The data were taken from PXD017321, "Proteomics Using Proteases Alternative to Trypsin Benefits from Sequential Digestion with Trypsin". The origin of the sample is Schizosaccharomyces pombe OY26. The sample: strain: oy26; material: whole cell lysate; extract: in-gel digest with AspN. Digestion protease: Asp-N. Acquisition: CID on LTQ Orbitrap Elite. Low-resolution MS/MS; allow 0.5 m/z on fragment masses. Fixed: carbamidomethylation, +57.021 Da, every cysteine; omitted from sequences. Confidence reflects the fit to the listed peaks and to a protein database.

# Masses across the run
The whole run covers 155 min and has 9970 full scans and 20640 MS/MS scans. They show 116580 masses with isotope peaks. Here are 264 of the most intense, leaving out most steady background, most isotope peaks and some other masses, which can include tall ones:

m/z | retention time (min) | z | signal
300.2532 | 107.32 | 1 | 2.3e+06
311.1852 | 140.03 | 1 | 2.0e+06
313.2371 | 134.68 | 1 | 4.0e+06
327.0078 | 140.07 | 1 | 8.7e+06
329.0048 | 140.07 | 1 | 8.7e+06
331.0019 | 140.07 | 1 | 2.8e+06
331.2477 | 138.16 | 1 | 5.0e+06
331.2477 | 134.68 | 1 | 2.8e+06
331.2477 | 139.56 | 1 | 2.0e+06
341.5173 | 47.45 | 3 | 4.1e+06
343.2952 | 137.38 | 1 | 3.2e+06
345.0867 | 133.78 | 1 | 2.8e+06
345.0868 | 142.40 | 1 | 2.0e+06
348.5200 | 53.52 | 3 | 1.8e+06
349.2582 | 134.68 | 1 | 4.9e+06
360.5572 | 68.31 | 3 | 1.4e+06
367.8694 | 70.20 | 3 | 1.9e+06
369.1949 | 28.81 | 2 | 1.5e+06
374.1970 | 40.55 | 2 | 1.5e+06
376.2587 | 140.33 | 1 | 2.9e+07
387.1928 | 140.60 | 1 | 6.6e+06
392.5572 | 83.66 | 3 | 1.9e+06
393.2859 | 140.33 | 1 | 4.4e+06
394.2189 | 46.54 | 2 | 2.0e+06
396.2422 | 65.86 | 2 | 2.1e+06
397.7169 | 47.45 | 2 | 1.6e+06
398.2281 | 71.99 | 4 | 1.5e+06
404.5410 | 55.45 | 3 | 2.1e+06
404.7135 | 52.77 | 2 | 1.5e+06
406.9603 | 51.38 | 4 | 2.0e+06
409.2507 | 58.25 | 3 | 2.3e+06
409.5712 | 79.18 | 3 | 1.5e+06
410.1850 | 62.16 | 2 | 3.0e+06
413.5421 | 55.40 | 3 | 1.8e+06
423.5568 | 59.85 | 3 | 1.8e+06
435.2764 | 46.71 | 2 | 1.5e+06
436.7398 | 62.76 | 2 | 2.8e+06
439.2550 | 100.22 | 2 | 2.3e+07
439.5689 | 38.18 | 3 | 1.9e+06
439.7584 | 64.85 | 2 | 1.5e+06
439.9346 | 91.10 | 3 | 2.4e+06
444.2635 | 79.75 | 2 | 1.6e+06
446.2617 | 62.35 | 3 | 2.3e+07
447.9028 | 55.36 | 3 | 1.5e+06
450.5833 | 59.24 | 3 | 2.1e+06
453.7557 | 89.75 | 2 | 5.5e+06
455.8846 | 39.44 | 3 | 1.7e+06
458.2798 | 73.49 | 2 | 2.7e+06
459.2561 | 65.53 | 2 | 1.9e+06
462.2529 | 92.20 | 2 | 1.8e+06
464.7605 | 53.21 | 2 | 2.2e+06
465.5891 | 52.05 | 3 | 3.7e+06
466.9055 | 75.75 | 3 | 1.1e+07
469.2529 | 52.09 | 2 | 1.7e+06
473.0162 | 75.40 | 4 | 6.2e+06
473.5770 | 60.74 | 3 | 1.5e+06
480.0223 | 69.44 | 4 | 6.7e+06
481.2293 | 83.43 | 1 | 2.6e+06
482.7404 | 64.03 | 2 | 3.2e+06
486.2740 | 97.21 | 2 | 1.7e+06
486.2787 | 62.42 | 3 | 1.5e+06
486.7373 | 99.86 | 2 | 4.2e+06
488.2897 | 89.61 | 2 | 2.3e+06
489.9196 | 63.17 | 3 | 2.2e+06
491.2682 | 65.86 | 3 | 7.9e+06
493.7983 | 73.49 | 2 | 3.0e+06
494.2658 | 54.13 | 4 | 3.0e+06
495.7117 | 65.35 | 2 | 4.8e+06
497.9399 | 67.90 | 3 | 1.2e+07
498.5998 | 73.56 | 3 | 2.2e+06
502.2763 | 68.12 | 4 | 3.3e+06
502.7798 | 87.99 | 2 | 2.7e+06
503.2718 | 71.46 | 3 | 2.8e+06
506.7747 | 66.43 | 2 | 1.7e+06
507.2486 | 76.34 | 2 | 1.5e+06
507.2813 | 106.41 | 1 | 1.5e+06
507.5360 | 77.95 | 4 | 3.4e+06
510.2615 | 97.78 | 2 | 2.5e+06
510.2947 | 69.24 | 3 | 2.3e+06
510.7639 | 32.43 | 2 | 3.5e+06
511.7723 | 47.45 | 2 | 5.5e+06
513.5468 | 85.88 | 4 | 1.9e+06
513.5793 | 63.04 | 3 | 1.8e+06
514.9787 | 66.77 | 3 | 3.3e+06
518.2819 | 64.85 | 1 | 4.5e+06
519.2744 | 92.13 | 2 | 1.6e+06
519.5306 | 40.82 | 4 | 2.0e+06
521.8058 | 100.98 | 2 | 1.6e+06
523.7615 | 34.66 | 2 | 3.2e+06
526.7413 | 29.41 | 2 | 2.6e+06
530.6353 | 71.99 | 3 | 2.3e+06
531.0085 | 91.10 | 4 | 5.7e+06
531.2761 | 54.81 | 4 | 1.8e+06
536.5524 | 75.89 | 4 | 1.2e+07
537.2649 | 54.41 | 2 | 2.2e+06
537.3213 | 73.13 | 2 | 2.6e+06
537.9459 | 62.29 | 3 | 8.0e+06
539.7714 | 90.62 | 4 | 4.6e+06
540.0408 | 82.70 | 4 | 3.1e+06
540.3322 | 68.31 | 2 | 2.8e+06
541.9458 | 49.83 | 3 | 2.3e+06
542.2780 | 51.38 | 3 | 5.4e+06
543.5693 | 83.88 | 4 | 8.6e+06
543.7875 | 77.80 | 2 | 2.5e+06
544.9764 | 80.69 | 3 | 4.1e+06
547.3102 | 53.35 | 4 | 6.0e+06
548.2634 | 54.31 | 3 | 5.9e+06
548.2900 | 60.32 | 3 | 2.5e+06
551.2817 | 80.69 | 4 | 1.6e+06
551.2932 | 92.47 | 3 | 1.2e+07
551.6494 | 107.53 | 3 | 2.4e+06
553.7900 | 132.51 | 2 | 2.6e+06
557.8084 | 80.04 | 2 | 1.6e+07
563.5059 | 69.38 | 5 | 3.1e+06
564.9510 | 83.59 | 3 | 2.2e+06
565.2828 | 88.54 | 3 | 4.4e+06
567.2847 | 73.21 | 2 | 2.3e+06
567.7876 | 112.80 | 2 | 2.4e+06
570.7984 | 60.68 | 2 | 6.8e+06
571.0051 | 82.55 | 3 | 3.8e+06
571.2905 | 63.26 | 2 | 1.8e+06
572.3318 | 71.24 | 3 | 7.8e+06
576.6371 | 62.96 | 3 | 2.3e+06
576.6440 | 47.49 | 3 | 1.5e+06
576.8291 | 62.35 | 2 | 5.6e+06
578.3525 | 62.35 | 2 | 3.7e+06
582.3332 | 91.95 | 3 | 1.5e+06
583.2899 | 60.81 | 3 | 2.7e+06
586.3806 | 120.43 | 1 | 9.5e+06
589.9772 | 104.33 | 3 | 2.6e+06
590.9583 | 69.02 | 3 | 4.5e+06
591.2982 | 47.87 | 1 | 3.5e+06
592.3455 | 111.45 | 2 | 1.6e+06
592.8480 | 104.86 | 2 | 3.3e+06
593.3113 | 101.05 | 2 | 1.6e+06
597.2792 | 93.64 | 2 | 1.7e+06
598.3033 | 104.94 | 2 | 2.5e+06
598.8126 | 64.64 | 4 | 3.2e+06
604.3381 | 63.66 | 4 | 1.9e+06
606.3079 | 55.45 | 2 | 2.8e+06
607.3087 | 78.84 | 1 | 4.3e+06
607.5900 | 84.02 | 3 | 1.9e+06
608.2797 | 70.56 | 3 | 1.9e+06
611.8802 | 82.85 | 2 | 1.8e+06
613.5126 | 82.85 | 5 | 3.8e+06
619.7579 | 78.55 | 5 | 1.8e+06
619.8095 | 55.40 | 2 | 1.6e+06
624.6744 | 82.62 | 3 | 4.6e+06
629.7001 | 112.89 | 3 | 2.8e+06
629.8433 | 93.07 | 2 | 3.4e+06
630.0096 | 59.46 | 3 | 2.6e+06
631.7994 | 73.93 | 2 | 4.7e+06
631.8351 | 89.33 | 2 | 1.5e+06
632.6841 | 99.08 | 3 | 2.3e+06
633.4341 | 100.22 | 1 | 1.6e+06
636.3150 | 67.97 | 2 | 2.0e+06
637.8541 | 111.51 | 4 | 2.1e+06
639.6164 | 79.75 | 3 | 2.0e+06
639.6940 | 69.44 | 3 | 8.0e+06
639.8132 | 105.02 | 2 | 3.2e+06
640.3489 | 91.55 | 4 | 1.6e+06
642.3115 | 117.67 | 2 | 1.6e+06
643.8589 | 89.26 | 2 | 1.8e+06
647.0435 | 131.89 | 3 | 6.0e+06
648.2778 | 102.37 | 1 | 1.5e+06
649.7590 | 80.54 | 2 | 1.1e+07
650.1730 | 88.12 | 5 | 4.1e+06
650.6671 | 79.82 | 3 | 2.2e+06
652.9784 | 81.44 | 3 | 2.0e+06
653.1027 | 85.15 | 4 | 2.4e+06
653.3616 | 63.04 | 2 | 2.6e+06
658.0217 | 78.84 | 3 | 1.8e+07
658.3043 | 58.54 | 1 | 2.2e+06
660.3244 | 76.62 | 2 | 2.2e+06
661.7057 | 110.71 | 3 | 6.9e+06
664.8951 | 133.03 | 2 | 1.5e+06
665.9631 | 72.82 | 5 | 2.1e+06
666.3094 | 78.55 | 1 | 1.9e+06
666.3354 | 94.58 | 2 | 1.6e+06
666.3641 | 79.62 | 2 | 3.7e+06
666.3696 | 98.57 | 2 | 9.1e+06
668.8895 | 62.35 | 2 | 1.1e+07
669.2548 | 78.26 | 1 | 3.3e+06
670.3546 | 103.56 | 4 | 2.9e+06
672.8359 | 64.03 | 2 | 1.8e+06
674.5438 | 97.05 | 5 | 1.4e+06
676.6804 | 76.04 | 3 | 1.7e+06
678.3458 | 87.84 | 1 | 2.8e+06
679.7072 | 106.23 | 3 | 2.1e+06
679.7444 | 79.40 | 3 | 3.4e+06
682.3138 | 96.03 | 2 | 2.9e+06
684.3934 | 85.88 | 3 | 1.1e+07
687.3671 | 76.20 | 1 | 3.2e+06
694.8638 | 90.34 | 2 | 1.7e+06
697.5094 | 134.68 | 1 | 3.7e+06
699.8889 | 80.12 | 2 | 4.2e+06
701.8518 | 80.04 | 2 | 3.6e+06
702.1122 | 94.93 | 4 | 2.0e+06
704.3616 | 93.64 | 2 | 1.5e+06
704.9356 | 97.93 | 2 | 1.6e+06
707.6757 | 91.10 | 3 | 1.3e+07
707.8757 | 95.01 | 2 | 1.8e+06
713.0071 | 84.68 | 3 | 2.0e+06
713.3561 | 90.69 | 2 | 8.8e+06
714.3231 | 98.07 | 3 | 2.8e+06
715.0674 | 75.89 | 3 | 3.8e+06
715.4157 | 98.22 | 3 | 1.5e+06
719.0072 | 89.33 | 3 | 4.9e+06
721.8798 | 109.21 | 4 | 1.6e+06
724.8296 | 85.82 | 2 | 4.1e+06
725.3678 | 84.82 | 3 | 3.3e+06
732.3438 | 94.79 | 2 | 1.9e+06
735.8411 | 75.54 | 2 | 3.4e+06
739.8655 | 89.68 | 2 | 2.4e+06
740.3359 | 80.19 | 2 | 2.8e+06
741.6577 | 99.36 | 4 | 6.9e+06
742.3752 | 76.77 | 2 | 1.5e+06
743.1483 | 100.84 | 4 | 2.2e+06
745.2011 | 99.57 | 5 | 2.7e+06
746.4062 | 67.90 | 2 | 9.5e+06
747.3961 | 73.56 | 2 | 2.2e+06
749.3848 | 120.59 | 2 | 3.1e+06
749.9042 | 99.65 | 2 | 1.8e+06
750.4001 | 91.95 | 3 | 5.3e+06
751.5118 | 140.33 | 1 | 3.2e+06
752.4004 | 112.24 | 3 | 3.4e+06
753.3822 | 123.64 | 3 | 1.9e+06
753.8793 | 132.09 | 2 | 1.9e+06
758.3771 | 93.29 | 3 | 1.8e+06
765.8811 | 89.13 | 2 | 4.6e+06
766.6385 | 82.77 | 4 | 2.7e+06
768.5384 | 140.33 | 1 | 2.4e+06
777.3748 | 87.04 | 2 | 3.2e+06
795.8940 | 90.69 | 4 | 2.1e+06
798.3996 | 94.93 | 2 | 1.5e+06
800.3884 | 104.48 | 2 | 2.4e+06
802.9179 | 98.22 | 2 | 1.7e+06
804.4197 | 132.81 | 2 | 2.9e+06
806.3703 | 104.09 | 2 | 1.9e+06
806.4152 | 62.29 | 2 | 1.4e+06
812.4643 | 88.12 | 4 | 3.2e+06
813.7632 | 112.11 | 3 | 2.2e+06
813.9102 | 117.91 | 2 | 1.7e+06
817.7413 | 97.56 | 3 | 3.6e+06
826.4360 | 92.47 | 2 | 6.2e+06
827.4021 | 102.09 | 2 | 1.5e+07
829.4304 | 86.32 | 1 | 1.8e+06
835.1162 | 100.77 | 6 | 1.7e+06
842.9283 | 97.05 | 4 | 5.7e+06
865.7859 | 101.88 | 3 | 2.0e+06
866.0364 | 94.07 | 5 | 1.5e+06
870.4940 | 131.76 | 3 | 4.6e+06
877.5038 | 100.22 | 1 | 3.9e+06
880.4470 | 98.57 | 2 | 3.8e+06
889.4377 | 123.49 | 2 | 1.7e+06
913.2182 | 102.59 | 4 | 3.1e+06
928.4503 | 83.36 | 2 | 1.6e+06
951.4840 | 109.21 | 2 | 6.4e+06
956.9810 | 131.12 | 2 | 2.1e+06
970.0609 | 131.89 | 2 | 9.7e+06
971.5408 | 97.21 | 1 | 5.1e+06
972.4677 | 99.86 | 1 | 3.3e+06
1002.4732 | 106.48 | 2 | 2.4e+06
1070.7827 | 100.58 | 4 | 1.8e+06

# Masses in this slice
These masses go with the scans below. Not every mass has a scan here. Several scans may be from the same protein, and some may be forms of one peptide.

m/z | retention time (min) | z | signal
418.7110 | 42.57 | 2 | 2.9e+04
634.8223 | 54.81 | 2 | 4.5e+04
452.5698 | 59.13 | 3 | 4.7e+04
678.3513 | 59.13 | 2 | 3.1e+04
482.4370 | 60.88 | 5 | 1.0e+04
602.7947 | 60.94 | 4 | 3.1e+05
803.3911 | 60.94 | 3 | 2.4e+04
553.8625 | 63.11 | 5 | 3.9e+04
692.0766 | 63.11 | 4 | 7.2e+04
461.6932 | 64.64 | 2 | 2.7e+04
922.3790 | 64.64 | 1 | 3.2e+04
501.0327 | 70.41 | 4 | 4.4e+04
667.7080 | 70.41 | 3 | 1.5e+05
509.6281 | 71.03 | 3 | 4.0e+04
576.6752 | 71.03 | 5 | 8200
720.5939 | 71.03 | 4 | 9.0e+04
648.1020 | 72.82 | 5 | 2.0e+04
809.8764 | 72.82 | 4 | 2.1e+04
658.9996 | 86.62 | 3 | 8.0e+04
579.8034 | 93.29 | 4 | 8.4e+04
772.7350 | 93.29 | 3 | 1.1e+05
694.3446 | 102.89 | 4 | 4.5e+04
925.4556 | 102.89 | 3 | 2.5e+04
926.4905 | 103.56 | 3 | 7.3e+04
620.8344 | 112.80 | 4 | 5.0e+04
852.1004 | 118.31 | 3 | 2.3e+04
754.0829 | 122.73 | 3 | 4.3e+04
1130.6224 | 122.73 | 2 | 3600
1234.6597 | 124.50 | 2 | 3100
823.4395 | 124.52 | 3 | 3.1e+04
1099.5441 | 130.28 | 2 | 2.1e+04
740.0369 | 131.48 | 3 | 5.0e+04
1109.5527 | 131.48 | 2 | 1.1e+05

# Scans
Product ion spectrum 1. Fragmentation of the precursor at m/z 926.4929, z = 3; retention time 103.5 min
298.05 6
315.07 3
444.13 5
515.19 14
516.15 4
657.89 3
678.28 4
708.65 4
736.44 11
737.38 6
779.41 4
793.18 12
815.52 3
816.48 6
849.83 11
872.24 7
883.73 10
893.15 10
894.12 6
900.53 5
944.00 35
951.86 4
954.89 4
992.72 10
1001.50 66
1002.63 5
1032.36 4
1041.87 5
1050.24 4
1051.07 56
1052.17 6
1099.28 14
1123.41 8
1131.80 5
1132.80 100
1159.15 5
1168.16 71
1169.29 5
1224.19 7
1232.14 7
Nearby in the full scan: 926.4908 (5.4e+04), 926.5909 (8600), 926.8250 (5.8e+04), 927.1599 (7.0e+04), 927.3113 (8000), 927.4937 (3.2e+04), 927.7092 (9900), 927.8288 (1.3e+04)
Peptide call: [Acetyl]-SWQAYVDTSLLGTGKIDRAAIVSRAG
Match confidence: 90%
Labelled peaks: 298.05 [b2-H2O]; 444.13 [b3]; 515.19 [b4]; 516.15 [b4 iso1]; 678.28 [b5]; 736.44 [y15++]; 793.18 [y16++]; 816.48 [b15-H2O++]; 849.83 [y17++]; 883.73 [y25+++]; 893.15 [y18++]; 900.53 [y9]; 944.00 [y19++]; 1001.50 [y20++]; 1051.07 [y21++]

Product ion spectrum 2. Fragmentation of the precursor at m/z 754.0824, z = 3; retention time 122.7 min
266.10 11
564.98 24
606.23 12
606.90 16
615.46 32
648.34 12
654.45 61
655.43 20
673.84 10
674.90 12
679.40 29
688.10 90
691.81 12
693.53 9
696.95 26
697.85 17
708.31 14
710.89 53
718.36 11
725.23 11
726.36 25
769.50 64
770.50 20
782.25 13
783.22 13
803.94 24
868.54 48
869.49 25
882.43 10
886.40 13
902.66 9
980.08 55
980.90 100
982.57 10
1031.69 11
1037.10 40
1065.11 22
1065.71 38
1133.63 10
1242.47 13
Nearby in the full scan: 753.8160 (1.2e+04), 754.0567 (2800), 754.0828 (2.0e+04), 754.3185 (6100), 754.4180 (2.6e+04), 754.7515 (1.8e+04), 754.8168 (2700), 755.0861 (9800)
Peptide call: DVTRPIEAVFTYVDPVRLGL
Match confidence: 90%
Labelled peaks: 564.98 [b10++]; 615.46 [b11++]; 654.45 [y6]; 655.43 [y6 iso1]; 688.10 [b12-H2O++]; 696.95 [b12++]; 725.23 [y13++]; 769.50 [y7]; 770.50 [y7 iso1]; 803.94 [b14++]; 868.54 [y8]; 869.49 [y8 iso1]; 882.43 [b8]; 980.08 [b17++]; 1031.69 [y9]; 1065.11 [b19++]

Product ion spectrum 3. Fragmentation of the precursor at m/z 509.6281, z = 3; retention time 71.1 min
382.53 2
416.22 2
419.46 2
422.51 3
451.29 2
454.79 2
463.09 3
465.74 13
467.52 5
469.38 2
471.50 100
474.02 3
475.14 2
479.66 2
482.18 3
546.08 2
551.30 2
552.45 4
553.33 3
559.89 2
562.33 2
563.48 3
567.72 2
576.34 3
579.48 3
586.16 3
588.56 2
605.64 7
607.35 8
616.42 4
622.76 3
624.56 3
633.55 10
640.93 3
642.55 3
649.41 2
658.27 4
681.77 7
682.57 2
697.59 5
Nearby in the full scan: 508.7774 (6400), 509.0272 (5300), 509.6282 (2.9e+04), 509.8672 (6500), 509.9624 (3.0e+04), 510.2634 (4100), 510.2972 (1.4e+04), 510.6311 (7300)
Peptide call: DPARLPNFKVKIE
Match confidence: 99%
Labelled peaks: 465.74 [y12-NH3+++ or y12-H2O+++]; 471.50 [y12+++]; 616.42 [y5]

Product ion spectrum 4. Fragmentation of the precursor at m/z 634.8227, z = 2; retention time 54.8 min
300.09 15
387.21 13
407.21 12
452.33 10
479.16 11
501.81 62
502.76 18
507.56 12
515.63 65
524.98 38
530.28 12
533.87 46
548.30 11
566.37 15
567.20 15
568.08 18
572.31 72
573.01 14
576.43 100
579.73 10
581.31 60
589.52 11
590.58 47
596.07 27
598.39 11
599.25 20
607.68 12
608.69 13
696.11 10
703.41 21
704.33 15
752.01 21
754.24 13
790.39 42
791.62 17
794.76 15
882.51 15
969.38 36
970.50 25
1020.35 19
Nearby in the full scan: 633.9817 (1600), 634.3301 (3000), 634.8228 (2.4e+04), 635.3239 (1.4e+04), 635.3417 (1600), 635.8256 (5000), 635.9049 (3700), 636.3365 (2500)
Peptide call: FTTESSTKSPIA
Match confidence: 99%
Labelled peaks: 300.09 [y3]; 387.21 [y4]; 479.16 [b4]; 533.87 [b10++]; 548.30 [b5-H2O]; 566.37 [b5]; 590.58 [b11++]; 598.39 [y6-H2O]; 599.25 [y6-NH3]; 703.41 [y7]; 754.24 [b7]; 790.39 [y8]; 882.51 [b8]; 969.38 [b9]; 970.50 [b9 iso1]; 1020.35 [y10]

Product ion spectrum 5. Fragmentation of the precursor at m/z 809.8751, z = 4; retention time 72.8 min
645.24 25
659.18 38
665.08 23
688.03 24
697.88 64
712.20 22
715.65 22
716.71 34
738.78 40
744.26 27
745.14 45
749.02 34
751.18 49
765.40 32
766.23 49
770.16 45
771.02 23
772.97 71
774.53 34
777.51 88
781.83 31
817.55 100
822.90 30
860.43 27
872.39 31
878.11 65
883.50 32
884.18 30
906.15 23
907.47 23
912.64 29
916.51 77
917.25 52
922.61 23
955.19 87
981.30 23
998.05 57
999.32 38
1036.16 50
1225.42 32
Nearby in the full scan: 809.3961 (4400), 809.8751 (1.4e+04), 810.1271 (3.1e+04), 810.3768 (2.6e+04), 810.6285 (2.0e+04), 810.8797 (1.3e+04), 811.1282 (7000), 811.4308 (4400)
Peptide call: DQNDKPRGFGFVNYANHECAQKAVDELN
Match confidence: 90%
Labelled peaks: 659.18 [y17+++]; 774.53 [b20+++]; 912.64 [b16++]; 916.51 [y8]; 981.30 [b17++]; 998.05 [b26+++]; 1225.42 [b21++]

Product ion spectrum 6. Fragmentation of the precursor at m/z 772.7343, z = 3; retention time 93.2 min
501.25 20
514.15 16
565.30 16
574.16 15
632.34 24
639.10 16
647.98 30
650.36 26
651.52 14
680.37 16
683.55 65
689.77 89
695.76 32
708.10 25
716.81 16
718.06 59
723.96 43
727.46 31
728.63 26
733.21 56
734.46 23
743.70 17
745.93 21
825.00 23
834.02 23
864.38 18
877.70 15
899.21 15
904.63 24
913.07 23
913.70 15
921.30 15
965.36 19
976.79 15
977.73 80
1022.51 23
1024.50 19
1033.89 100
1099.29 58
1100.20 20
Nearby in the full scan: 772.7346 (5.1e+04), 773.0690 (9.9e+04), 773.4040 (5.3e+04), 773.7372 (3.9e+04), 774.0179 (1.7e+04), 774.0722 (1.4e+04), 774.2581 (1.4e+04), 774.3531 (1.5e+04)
Peptide call: DERLKAEFSAFGTITSAKIMT
Match confidence: 99%
Labelled peaks: 514.15 [b4]; 565.30 [b10-H2O++]; 574.16 [b10++]; 632.34 [y6-H2O]; 647.98 [b11++]; 650.36 [y6]; 651.52 [y6 iso1]; 689.77 [b19+++]; 718.06 [b13-H2O++]; 733.21 [b20+++]; 825.00 [b15-H2O++]; 834.02 [b15++]; 864.38 [y8]; 877.70 [b16++]; 913.07 [b17++]; 965.36 [y9]; 1022.51 [y10]; 1033.89 [b19++]; 1099.29 [b20++]

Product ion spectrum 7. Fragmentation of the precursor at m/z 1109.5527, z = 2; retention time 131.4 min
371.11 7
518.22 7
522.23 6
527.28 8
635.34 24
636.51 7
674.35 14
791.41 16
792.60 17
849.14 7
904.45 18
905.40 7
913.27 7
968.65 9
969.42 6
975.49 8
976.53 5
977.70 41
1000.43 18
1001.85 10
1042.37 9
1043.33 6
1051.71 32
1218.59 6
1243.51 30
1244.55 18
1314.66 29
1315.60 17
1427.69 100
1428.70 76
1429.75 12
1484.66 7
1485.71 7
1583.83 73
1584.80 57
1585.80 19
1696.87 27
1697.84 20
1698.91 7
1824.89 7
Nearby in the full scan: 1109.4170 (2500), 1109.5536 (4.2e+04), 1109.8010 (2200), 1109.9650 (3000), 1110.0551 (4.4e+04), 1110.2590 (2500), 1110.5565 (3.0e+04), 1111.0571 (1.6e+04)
Peptide call: DDSALNERVNEAIGVLQEFV
Match confidence: 99%
Labelled peaks: 371.11 [b4-H2O]; 522.23 [y4]; 635.34 [y5]; 636.51 [y5 iso1]; 791.41 [y7]; 792.60 [b15++]; 849.14 [b16++]; 904.45 [y8]; 905.40 [y8 iso1]; 968.65 [b18-H2O++]; 975.49 [y9]; 976.53 [y9 iso1]; 977.70 [b18++]; 1000.43 [b9]; 1218.59 [y11]; 1243.51 [b11]; 1244.55 [b11 iso1]; 1314.66 [b12]; 1315.60 [b12 iso1]; 1427.69 [b13]; 1428.70 [b13 iso1]; 1484.66 [b14]; 1485.71 [b14 iso1]; 1583.83 [b15]; 1584.80 [b15 iso1]; 1696.87 [b16]; 1697.84 [b16 iso1]; 1824.89 [b17]

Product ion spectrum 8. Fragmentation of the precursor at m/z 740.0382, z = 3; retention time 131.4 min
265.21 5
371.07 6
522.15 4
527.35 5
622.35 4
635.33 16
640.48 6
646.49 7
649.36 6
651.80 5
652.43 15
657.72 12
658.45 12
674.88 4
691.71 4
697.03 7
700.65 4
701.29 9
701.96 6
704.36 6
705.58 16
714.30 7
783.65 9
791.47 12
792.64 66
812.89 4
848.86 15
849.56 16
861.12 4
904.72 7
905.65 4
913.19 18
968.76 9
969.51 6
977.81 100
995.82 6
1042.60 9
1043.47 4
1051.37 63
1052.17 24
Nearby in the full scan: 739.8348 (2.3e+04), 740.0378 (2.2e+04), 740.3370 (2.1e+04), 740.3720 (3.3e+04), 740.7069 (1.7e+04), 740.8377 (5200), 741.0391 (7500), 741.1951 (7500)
Same neutral mass as scan 7, at another charge and at about the same time. Recurring here: that scan's b15++, b16++, b18++, y4, y5 and y7.
Peptide call: DDSALNERVNEAIGVLQEFV
Match confidence: 90%
Labelled peaks: 265.21 [y2]; 371.07 [b4-H2O]; 522.15 [y4]; 622.35 [b11++]; 635.33 [y5]; 657.72 [b12++]; 705.58 [b13-H2O++]; 714.30 [b13++]; 783.65 [b15-H2O++]; 791.47 [y7]; 792.64 [b15++]; 848.86 [b16++]; 913.19 [b17++]; 968.76 [b18-H2O++]; 977.81 [b18++]; 1051.37 [b19++]

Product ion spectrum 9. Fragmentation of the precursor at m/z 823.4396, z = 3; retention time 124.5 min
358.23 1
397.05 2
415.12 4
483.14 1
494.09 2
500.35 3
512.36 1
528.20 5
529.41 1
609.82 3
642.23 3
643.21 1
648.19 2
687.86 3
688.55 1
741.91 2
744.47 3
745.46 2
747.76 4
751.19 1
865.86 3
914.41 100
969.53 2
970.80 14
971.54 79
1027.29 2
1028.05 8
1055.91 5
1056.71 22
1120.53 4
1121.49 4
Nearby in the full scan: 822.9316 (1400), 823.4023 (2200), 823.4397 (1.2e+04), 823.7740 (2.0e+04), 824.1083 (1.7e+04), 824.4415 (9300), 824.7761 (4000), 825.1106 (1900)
Peptide call: DLEGINPELLPVIEEEIRSFR
Match confidence: 90%
Labelled peaks: 415.12 [b4]; 500.35 [a5]; 528.20 [b5]; 609.82 [y15+++]; 642.23 [b6]; 643.21 [b6 iso1]; 687.86 [y11++]; 744.47 [y12++]; 865.86 [y14++]; 914.41 [y15++]; 970.80 [y16++]; 1028.05 [y17++]; 1055.91 [y18++]; 1120.53 [y19++]

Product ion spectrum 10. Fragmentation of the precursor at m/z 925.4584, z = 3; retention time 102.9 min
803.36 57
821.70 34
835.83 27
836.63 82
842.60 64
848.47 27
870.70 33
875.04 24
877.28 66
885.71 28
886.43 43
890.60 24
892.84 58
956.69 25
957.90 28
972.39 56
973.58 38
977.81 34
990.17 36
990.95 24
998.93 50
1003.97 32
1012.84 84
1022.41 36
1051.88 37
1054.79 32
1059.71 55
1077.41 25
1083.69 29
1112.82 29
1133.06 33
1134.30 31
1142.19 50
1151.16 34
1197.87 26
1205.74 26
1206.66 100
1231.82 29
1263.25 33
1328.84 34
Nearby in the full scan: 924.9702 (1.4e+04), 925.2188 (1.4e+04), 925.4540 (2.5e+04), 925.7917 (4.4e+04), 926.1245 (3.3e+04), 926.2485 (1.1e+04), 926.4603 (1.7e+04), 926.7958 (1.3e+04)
Compared with scan 6, the neutral mass is about 458.17 Da heavier. Shared peaks include scan 6's y10. Moved by the same mass, divided by the ion's charge: scan 6's b4 to 972.39 (b8 here), b10++ to 803.36 (b14++ here), b11++ to 877.28 (b15++ here), b17++ to 1142.19 (b21++ here).
Peptide call: DEVDDERLKAEFSAFGTITSAKIMT
Match confidence: 90%
Labelled peaks: 803.36 [b14++]; 877.28 [b15++]; 972.39 [b8]; 973.58 [b8 iso1]; 1012.84 [b18++]; 1022.41 [y10]; 1142.19 [b21++]

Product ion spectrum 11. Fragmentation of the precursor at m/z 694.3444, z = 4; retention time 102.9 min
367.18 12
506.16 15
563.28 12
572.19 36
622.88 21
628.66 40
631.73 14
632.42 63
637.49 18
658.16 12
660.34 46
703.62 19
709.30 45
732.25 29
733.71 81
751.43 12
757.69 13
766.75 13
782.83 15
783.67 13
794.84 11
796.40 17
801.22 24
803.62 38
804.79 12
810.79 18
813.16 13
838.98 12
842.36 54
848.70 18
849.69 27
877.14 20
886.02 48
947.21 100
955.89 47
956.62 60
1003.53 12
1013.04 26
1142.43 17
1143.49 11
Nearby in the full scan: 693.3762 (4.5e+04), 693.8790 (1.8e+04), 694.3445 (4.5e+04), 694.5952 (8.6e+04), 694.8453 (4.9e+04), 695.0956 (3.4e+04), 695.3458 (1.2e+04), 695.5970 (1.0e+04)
The same neutral mass as scan 10, in a different charge state and at about the same time. The peaks in common include that scan's b14++, b15++ and b21++.
Peptide call: DEVDDERLKAEFSAFGTITSAKIMT
Match confidence: 99%
Labelled peaks: 563.28 [y5]; 709.30 [b19+++]; 751.43 [y7]; 803.62 [b14++]; 842.36 [b23+++ or b7-NH3]; 877.14 [b15++]; 886.02 [b24+++]; 947.21 [b17-H2O++]; 955.89 [b17++]; 1003.53 [b18-H2O++]; 1142.43 [b21++]

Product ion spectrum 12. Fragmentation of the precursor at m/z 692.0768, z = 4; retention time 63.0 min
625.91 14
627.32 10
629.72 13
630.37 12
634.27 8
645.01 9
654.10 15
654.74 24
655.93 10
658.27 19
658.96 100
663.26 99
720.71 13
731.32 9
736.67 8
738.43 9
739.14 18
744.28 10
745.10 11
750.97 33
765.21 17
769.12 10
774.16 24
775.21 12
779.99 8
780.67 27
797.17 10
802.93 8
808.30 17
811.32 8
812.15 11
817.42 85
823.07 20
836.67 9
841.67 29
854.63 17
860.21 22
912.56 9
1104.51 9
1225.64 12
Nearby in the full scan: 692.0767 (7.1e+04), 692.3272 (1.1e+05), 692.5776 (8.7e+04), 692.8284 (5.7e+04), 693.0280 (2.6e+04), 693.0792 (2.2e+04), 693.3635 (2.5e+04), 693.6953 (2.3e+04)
Peptide call: DQNDKPRGFGFVNYANHECAQKAV
Match confidence: 90%
Labelled peaks: 658.27 [y6-H2O]; 738.43 [b13++]; 750.97 [b19+++]; 765.21 [y20+++]; 841.67 [y22+++]; 912.56 [b16++]

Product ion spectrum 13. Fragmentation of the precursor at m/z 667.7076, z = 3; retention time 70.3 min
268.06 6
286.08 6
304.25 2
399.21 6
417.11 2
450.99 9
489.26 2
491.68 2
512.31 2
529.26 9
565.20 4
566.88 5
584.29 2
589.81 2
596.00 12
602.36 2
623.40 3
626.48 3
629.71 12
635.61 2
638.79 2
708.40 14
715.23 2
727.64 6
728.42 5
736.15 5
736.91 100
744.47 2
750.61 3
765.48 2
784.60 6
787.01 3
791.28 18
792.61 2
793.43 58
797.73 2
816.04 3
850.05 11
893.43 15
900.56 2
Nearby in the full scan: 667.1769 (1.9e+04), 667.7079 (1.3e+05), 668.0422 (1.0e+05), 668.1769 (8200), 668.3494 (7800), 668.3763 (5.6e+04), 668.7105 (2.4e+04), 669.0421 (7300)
Compared with scan 1, this peptide measures about 776.36 Da lighter. Shared peaks include scan 1's y15++, y16++ and y18++.
Peptide call: DTSLLGTGKIDRAAIVSRAG
Match confidence: 99%
Labelled peaks: 399.21 [b4-H2O]; 450.99 [y9++]; 489.26 [y5]; 529.26 [y16+++]; 596.00 [y18+++]; 602.36 [y6]; 629.71 [b12++ or y19+++]; 708.40 [y14++]; 736.91 [y15++]; 793.43 [y16++]; 893.43 [y18++]

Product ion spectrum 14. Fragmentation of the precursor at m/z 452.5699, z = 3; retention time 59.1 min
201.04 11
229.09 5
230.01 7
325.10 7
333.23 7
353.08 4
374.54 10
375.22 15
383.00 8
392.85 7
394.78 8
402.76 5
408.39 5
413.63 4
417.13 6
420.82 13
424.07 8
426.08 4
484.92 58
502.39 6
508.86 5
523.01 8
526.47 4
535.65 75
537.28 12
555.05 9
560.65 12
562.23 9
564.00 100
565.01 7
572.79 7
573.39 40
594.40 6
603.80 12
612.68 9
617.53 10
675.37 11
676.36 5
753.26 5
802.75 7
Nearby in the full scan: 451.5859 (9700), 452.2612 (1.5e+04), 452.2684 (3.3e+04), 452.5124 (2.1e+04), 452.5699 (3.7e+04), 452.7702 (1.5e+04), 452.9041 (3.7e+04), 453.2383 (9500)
Peptide call: DNGTGFVKVGYAK
Match confidence: 99%
Labelled peaks: 201.04 [y2-NH3]; 230.01 [b2]; 333.23 [y6++]; 383.00 [y7++]; 484.92 [y9++]; 535.65 [y10++]; 537.28 [y5]; 555.05 [y11-H2O++]; 564.00 [y11++]

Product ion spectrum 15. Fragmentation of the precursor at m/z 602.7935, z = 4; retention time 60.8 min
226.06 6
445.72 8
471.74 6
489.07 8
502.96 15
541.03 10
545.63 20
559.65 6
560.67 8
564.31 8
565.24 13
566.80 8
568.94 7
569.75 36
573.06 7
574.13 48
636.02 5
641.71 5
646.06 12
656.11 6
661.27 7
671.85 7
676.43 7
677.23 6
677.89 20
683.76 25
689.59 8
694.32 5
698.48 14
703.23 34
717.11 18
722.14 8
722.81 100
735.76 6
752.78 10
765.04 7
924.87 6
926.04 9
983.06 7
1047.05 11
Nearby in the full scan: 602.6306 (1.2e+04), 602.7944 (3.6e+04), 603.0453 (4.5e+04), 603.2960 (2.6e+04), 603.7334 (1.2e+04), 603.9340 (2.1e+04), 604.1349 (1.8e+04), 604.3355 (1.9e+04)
Peptide call: DKPRGFGFVNYANHECAQKAV
Match confidence: 99%
Labelled peaks: 226.06 [b2-H2O]; 471.74 [y8++]; 502.96 [b9++]; 559.65 [b10++]; 564.31 [y10++]; 646.06 [y11++]; 676.43 [y6]; 703.23 [y12++]; 722.81 [y19+++]; 752.78 [y13++]

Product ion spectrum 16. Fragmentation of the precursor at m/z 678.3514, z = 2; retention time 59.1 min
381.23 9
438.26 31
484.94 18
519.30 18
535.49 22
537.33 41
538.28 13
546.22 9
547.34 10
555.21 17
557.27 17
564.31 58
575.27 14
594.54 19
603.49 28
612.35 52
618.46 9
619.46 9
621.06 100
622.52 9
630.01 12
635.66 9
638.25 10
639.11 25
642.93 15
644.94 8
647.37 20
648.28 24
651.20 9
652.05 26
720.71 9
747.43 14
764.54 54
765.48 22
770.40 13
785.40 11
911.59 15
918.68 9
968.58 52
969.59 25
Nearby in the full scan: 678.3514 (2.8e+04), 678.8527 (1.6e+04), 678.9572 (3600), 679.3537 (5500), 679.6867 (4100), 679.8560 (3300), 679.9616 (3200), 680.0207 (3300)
Same neutral mass as scan 14, at another charge and at about the same time. Shared peaks include scan 14's y5, y9++ and y10++.
Peptide call: DNGTGFVKVGYAK
Match confidence: 99%
Labelled peaks: 381.23 [y3]; 438.26 [y4]; 484.94 [y9++]; 519.30 [y5-H2O]; 535.49 [y10++]; 537.33 [y5]; 538.28 [y5 iso1]; 564.31 [y11++ or a6]; 575.27 [b6-NH3]; 621.06 [y12++]; 747.43 [y7-NH3]; 764.54 [y7]; 765.48 [y7 iso1]; 911.59 [y8]; 968.58 [y9]; 969.59 [y9 iso1]

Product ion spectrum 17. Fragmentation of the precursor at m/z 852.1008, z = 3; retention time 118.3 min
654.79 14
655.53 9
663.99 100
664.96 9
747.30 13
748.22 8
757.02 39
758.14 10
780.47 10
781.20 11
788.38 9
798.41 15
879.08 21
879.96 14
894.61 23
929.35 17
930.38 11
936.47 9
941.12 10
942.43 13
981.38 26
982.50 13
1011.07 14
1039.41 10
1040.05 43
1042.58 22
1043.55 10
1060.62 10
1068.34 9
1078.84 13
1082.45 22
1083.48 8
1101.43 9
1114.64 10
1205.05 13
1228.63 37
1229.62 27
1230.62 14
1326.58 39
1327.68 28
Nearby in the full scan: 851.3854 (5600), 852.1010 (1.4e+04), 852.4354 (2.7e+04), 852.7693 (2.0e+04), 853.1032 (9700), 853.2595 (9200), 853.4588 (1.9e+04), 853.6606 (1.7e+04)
Peptide call: DVIAKLGTPFWPFTSFNEEDIK
Match confidence: 99%
Labelled peaks: 663.99 [y11++]; 747.30 [y6]; 748.22 [y6 iso1]; 757.02 [y12++]; 780.47 [b8-H2O]; 798.41 [b8]; 879.08 [y14++]; 929.35 [y15++]; 981.38 [y8]; 982.50 [y8 iso1]; 1042.58 [b10]; 1043.55 [b10 iso1]; 1078.84 [y18++]; 1082.45 [y9]; 1083.48 [y9 iso1]; 1205.05 [b21++]; 1228.63 [b11]; 1326.58 [y11]; 1327.68 [y11 iso1]

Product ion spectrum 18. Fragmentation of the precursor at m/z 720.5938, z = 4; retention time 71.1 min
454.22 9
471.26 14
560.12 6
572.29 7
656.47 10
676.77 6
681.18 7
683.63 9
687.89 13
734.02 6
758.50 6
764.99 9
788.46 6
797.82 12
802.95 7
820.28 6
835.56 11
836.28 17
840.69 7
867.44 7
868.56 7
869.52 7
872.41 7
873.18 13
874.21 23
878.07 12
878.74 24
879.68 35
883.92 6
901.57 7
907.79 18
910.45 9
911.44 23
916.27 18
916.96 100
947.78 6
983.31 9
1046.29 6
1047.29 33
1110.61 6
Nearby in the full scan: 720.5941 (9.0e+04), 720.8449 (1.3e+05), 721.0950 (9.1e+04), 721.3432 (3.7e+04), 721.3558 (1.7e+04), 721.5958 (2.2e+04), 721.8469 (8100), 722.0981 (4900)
Peptide call: DKPRGFGFVNYANHECAQKAVDELN
Match confidence: 90%
Labelled peaks: 572.29 [y5-NH3]; 676.77 [b12++]; 734.02 [b13++]; 758.50 [b7]; 788.46 [y7]; 872.41 [y15-H2O++]; 879.68 [y23+++]; 916.27 [y8 or y24-H2O+++]; 1110.61 [b19++]

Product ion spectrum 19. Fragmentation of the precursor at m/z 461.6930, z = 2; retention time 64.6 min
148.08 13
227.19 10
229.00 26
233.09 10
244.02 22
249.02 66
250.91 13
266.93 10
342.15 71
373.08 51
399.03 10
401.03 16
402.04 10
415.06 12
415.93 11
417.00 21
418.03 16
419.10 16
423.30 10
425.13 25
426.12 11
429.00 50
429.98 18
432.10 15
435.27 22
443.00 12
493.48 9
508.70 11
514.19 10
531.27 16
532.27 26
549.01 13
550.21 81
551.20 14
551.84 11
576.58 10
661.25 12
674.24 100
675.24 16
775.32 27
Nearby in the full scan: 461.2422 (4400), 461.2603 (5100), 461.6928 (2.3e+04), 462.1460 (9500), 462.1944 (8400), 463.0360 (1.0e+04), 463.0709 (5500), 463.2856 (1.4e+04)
Peptide call: DQEPGFTE
Match confidence: 99%
Labelled peaks: 148.08 [y1]; 244.02 [b2]; 249.02 [y2]; 373.08 [b3]; 550.21 [y5]; 551.20 [y5 iso1]; 661.25 [y6-H2O]; 674.24 [b6]; 675.24 [b6 iso1]; 775.32 [b7]

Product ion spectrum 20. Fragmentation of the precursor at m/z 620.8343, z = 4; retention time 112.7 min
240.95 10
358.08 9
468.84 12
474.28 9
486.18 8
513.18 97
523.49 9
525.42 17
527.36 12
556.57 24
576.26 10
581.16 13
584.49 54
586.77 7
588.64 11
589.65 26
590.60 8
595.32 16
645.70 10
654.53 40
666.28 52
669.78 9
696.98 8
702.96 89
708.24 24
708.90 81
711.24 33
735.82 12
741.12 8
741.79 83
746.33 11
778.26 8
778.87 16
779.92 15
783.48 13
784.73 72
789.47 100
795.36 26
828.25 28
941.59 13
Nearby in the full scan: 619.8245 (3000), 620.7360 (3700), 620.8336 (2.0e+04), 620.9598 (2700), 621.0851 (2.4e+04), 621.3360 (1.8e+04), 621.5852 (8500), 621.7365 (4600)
Peptide call: [Acetyl]-SEVQIVKSFLEELSKTPRNHP
Match confidence: 99%
Labelled peaks: 358.08 [b3]; 486.18 [b4]; 523.49 [y13+++ or y4]; 525.42 [y9++]; 595.32 [y15+++]; 654.53 [y11++]; 711.24 [y12++]; 741.79 [y19+++]; 784.73 [y13++ or y20+++]; 789.47 [b20+++]; 828.25 [y14++]; 941.59 [y16++]

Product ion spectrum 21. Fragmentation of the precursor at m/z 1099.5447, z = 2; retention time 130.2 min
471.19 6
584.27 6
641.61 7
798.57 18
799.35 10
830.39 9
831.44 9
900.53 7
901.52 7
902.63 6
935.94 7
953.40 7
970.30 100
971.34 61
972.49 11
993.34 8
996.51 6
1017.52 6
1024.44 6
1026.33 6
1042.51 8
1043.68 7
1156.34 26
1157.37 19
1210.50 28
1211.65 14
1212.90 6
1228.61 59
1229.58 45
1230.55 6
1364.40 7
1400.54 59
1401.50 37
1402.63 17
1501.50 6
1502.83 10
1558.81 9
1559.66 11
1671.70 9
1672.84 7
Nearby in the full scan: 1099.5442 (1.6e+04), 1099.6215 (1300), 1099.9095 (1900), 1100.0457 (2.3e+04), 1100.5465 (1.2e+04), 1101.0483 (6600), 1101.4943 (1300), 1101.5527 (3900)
Against scan 17, this peptide measures about 356.21 Da lighter. The peaks in common include scan 17's b8, b10 and b11. Shifted by that mass, divided by the ion's charge: that scan's y11 to 970.30 (y8 here), y18++ to 900.53 (y15++ here).
Peptide call: DVIAKLGTPFWPFTSFNEE
Match confidence: 99%
Labelled peaks: 798.57 [b8]; 900.53 [y15++]; 935.94 [y16++]; 953.40 [y8-NH3]; 970.30 [y8]; 971.34 [y8 iso1]; 1024.44 [b10-H2O]; 1042.51 [b10]; 1156.34 [y9]; 1157.37 [y9 iso1]; 1210.50 [b11-H2O]; 1211.65 [b11-H2O iso1]; 1228.61 [b11]; 1229.58 [b11 iso1]; 1400.54 [y11]; 1401.50 [y11 iso1]; 1501.50 [y12]; 1558.81 [y13]; 1671.70 [y14]; 1672.84 [y14 iso1]

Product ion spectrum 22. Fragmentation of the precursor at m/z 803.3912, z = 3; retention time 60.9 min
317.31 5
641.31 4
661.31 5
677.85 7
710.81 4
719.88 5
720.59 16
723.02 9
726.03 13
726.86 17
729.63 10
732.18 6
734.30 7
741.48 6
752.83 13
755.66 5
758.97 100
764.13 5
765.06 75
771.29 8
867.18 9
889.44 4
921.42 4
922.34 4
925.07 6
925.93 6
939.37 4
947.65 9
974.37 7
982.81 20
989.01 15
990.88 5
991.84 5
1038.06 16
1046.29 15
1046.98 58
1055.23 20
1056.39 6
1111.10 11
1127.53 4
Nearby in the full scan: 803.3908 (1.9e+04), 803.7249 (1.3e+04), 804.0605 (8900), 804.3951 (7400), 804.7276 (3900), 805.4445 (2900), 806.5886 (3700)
Peptide call: DKPRGFGFVNYANHECAQKAV
Match confidence: 90%
Labelled peaks: 317.31 [y3]; 641.31 [b11++]; 752.83 [y13++]; 765.06 [y20+++]; 867.18 [b15++]; 982.81 [b17++]; 1046.98 [b18++]; 1127.53 [y10]

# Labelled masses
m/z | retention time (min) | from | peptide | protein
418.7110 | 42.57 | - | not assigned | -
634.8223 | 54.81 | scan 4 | FTTESSTKSPIA | crd1
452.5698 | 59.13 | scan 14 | DNGTGFVKVGYAK | arp2
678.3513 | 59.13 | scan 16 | DNGTGFVKVGYAK | arp2
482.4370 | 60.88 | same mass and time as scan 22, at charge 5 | DKPRGFGFVNYANHECAQKAV | pab1
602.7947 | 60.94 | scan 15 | DKPRGFGFVNYANHECAQKAV | pab1
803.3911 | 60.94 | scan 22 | DKPRGFGFVNYANHECAQKAV | pab1
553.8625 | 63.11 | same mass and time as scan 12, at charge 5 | DQNDKPRGFGFVNYANHECAQKAV | pab1
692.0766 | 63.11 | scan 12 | DQNDKPRGFGFVNYANHECAQKAV | pab1
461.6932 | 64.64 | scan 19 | DQEPGFTE | pab1
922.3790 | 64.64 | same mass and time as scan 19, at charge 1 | DQEPGFTE | pab1
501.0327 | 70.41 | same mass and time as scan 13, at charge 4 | DTSLLGTGKIDRAAIVSRAG | cdc3
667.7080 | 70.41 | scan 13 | DTSLLGTGKIDRAAIVSRAG | cdc3
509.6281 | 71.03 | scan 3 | DPARLPNFKVKIE | arp2
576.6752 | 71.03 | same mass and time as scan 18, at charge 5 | DKPRGFGFVNYANHECAQKAVDELN | pab1
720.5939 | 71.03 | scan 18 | DKPRGFGFVNYANHECAQKAVDELN | pab1
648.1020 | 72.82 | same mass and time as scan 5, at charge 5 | DQNDKPRGFGFVNYANHECAQKAVDELN | pab1
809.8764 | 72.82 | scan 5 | DQNDKPRGFGFVNYANHECAQKAVDELN | pab1
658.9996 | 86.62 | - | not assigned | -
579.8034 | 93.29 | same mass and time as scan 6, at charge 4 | DERLKAEFSAFGTITSAKIMT | pab1
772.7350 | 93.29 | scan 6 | DERLKAEFSAFGTITSAKIMT | pab1
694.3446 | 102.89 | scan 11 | DEVDDERLKAEFSAFGTITSAKIMT | pab1
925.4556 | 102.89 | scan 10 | DEVDDERLKAEFSAFGTITSAKIMT | pab1
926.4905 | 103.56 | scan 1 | [Acetyl]-SWQAYVDTSLLGTGKIDRAAIVSRAG | cdc3
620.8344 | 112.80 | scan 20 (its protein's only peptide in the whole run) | [Acetyl]-SEVQIVKSFLEELSKTPRNHP | SPBC800.12c (rests on one peptide)
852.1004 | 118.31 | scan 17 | DVIAKLGTPFWPFTSFNEEDIK | crd1
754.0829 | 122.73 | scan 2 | DVTRPIEAVFTYVDPVRLGL | crd1
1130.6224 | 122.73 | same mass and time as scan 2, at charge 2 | DVTRPIEAVFTYVDPVRLGL | crd1
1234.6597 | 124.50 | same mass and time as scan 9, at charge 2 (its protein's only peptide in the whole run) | DLEGINPELLPVIEEEIRSFR | usp107 (rests on one peptide)
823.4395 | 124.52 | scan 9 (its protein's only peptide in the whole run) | DLEGINPELLPVIEEEIRSFR | usp107 (rests on one peptide)
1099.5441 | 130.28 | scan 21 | DVIAKLGTPFWPFTSFNEE | crd1
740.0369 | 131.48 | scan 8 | DDSALNERVNEAIGVLQEFV | pab1
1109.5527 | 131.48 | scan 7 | DDSALNERVNEAIGVLQEFV | pab1

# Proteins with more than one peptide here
- Scans 1 and 13: 2 peptides of Profilin (cdc3, P39825). These scans cover residues 2-27 of its 127 residues.
- Scans 2, 4, 17 and 21: 4 peptides of Cardiolipin synthase (CMP-forming) / mitochondrial hydrolase fusion protein (crd1, O13899). These scans cover residues 25-36, 148-169 and 175-194 of its 595 residues.
- Scans 3, 14 and 16: 2 peptides of Actin-related protein 2 (arp2, Q9UUJ1). These scans cover residues 9-21 and 329-341 of its 390 residues.
- Scans 5, 6, 7, 8, 10, 11, 12, 15, 18, 19 and 22: 8 peptides of Polyadenylate-binding protein, cytoplasmic and nuclear (pab1, P31209). These scans cover residues 295-322, 373-397 and 626-653 of its 653 residues.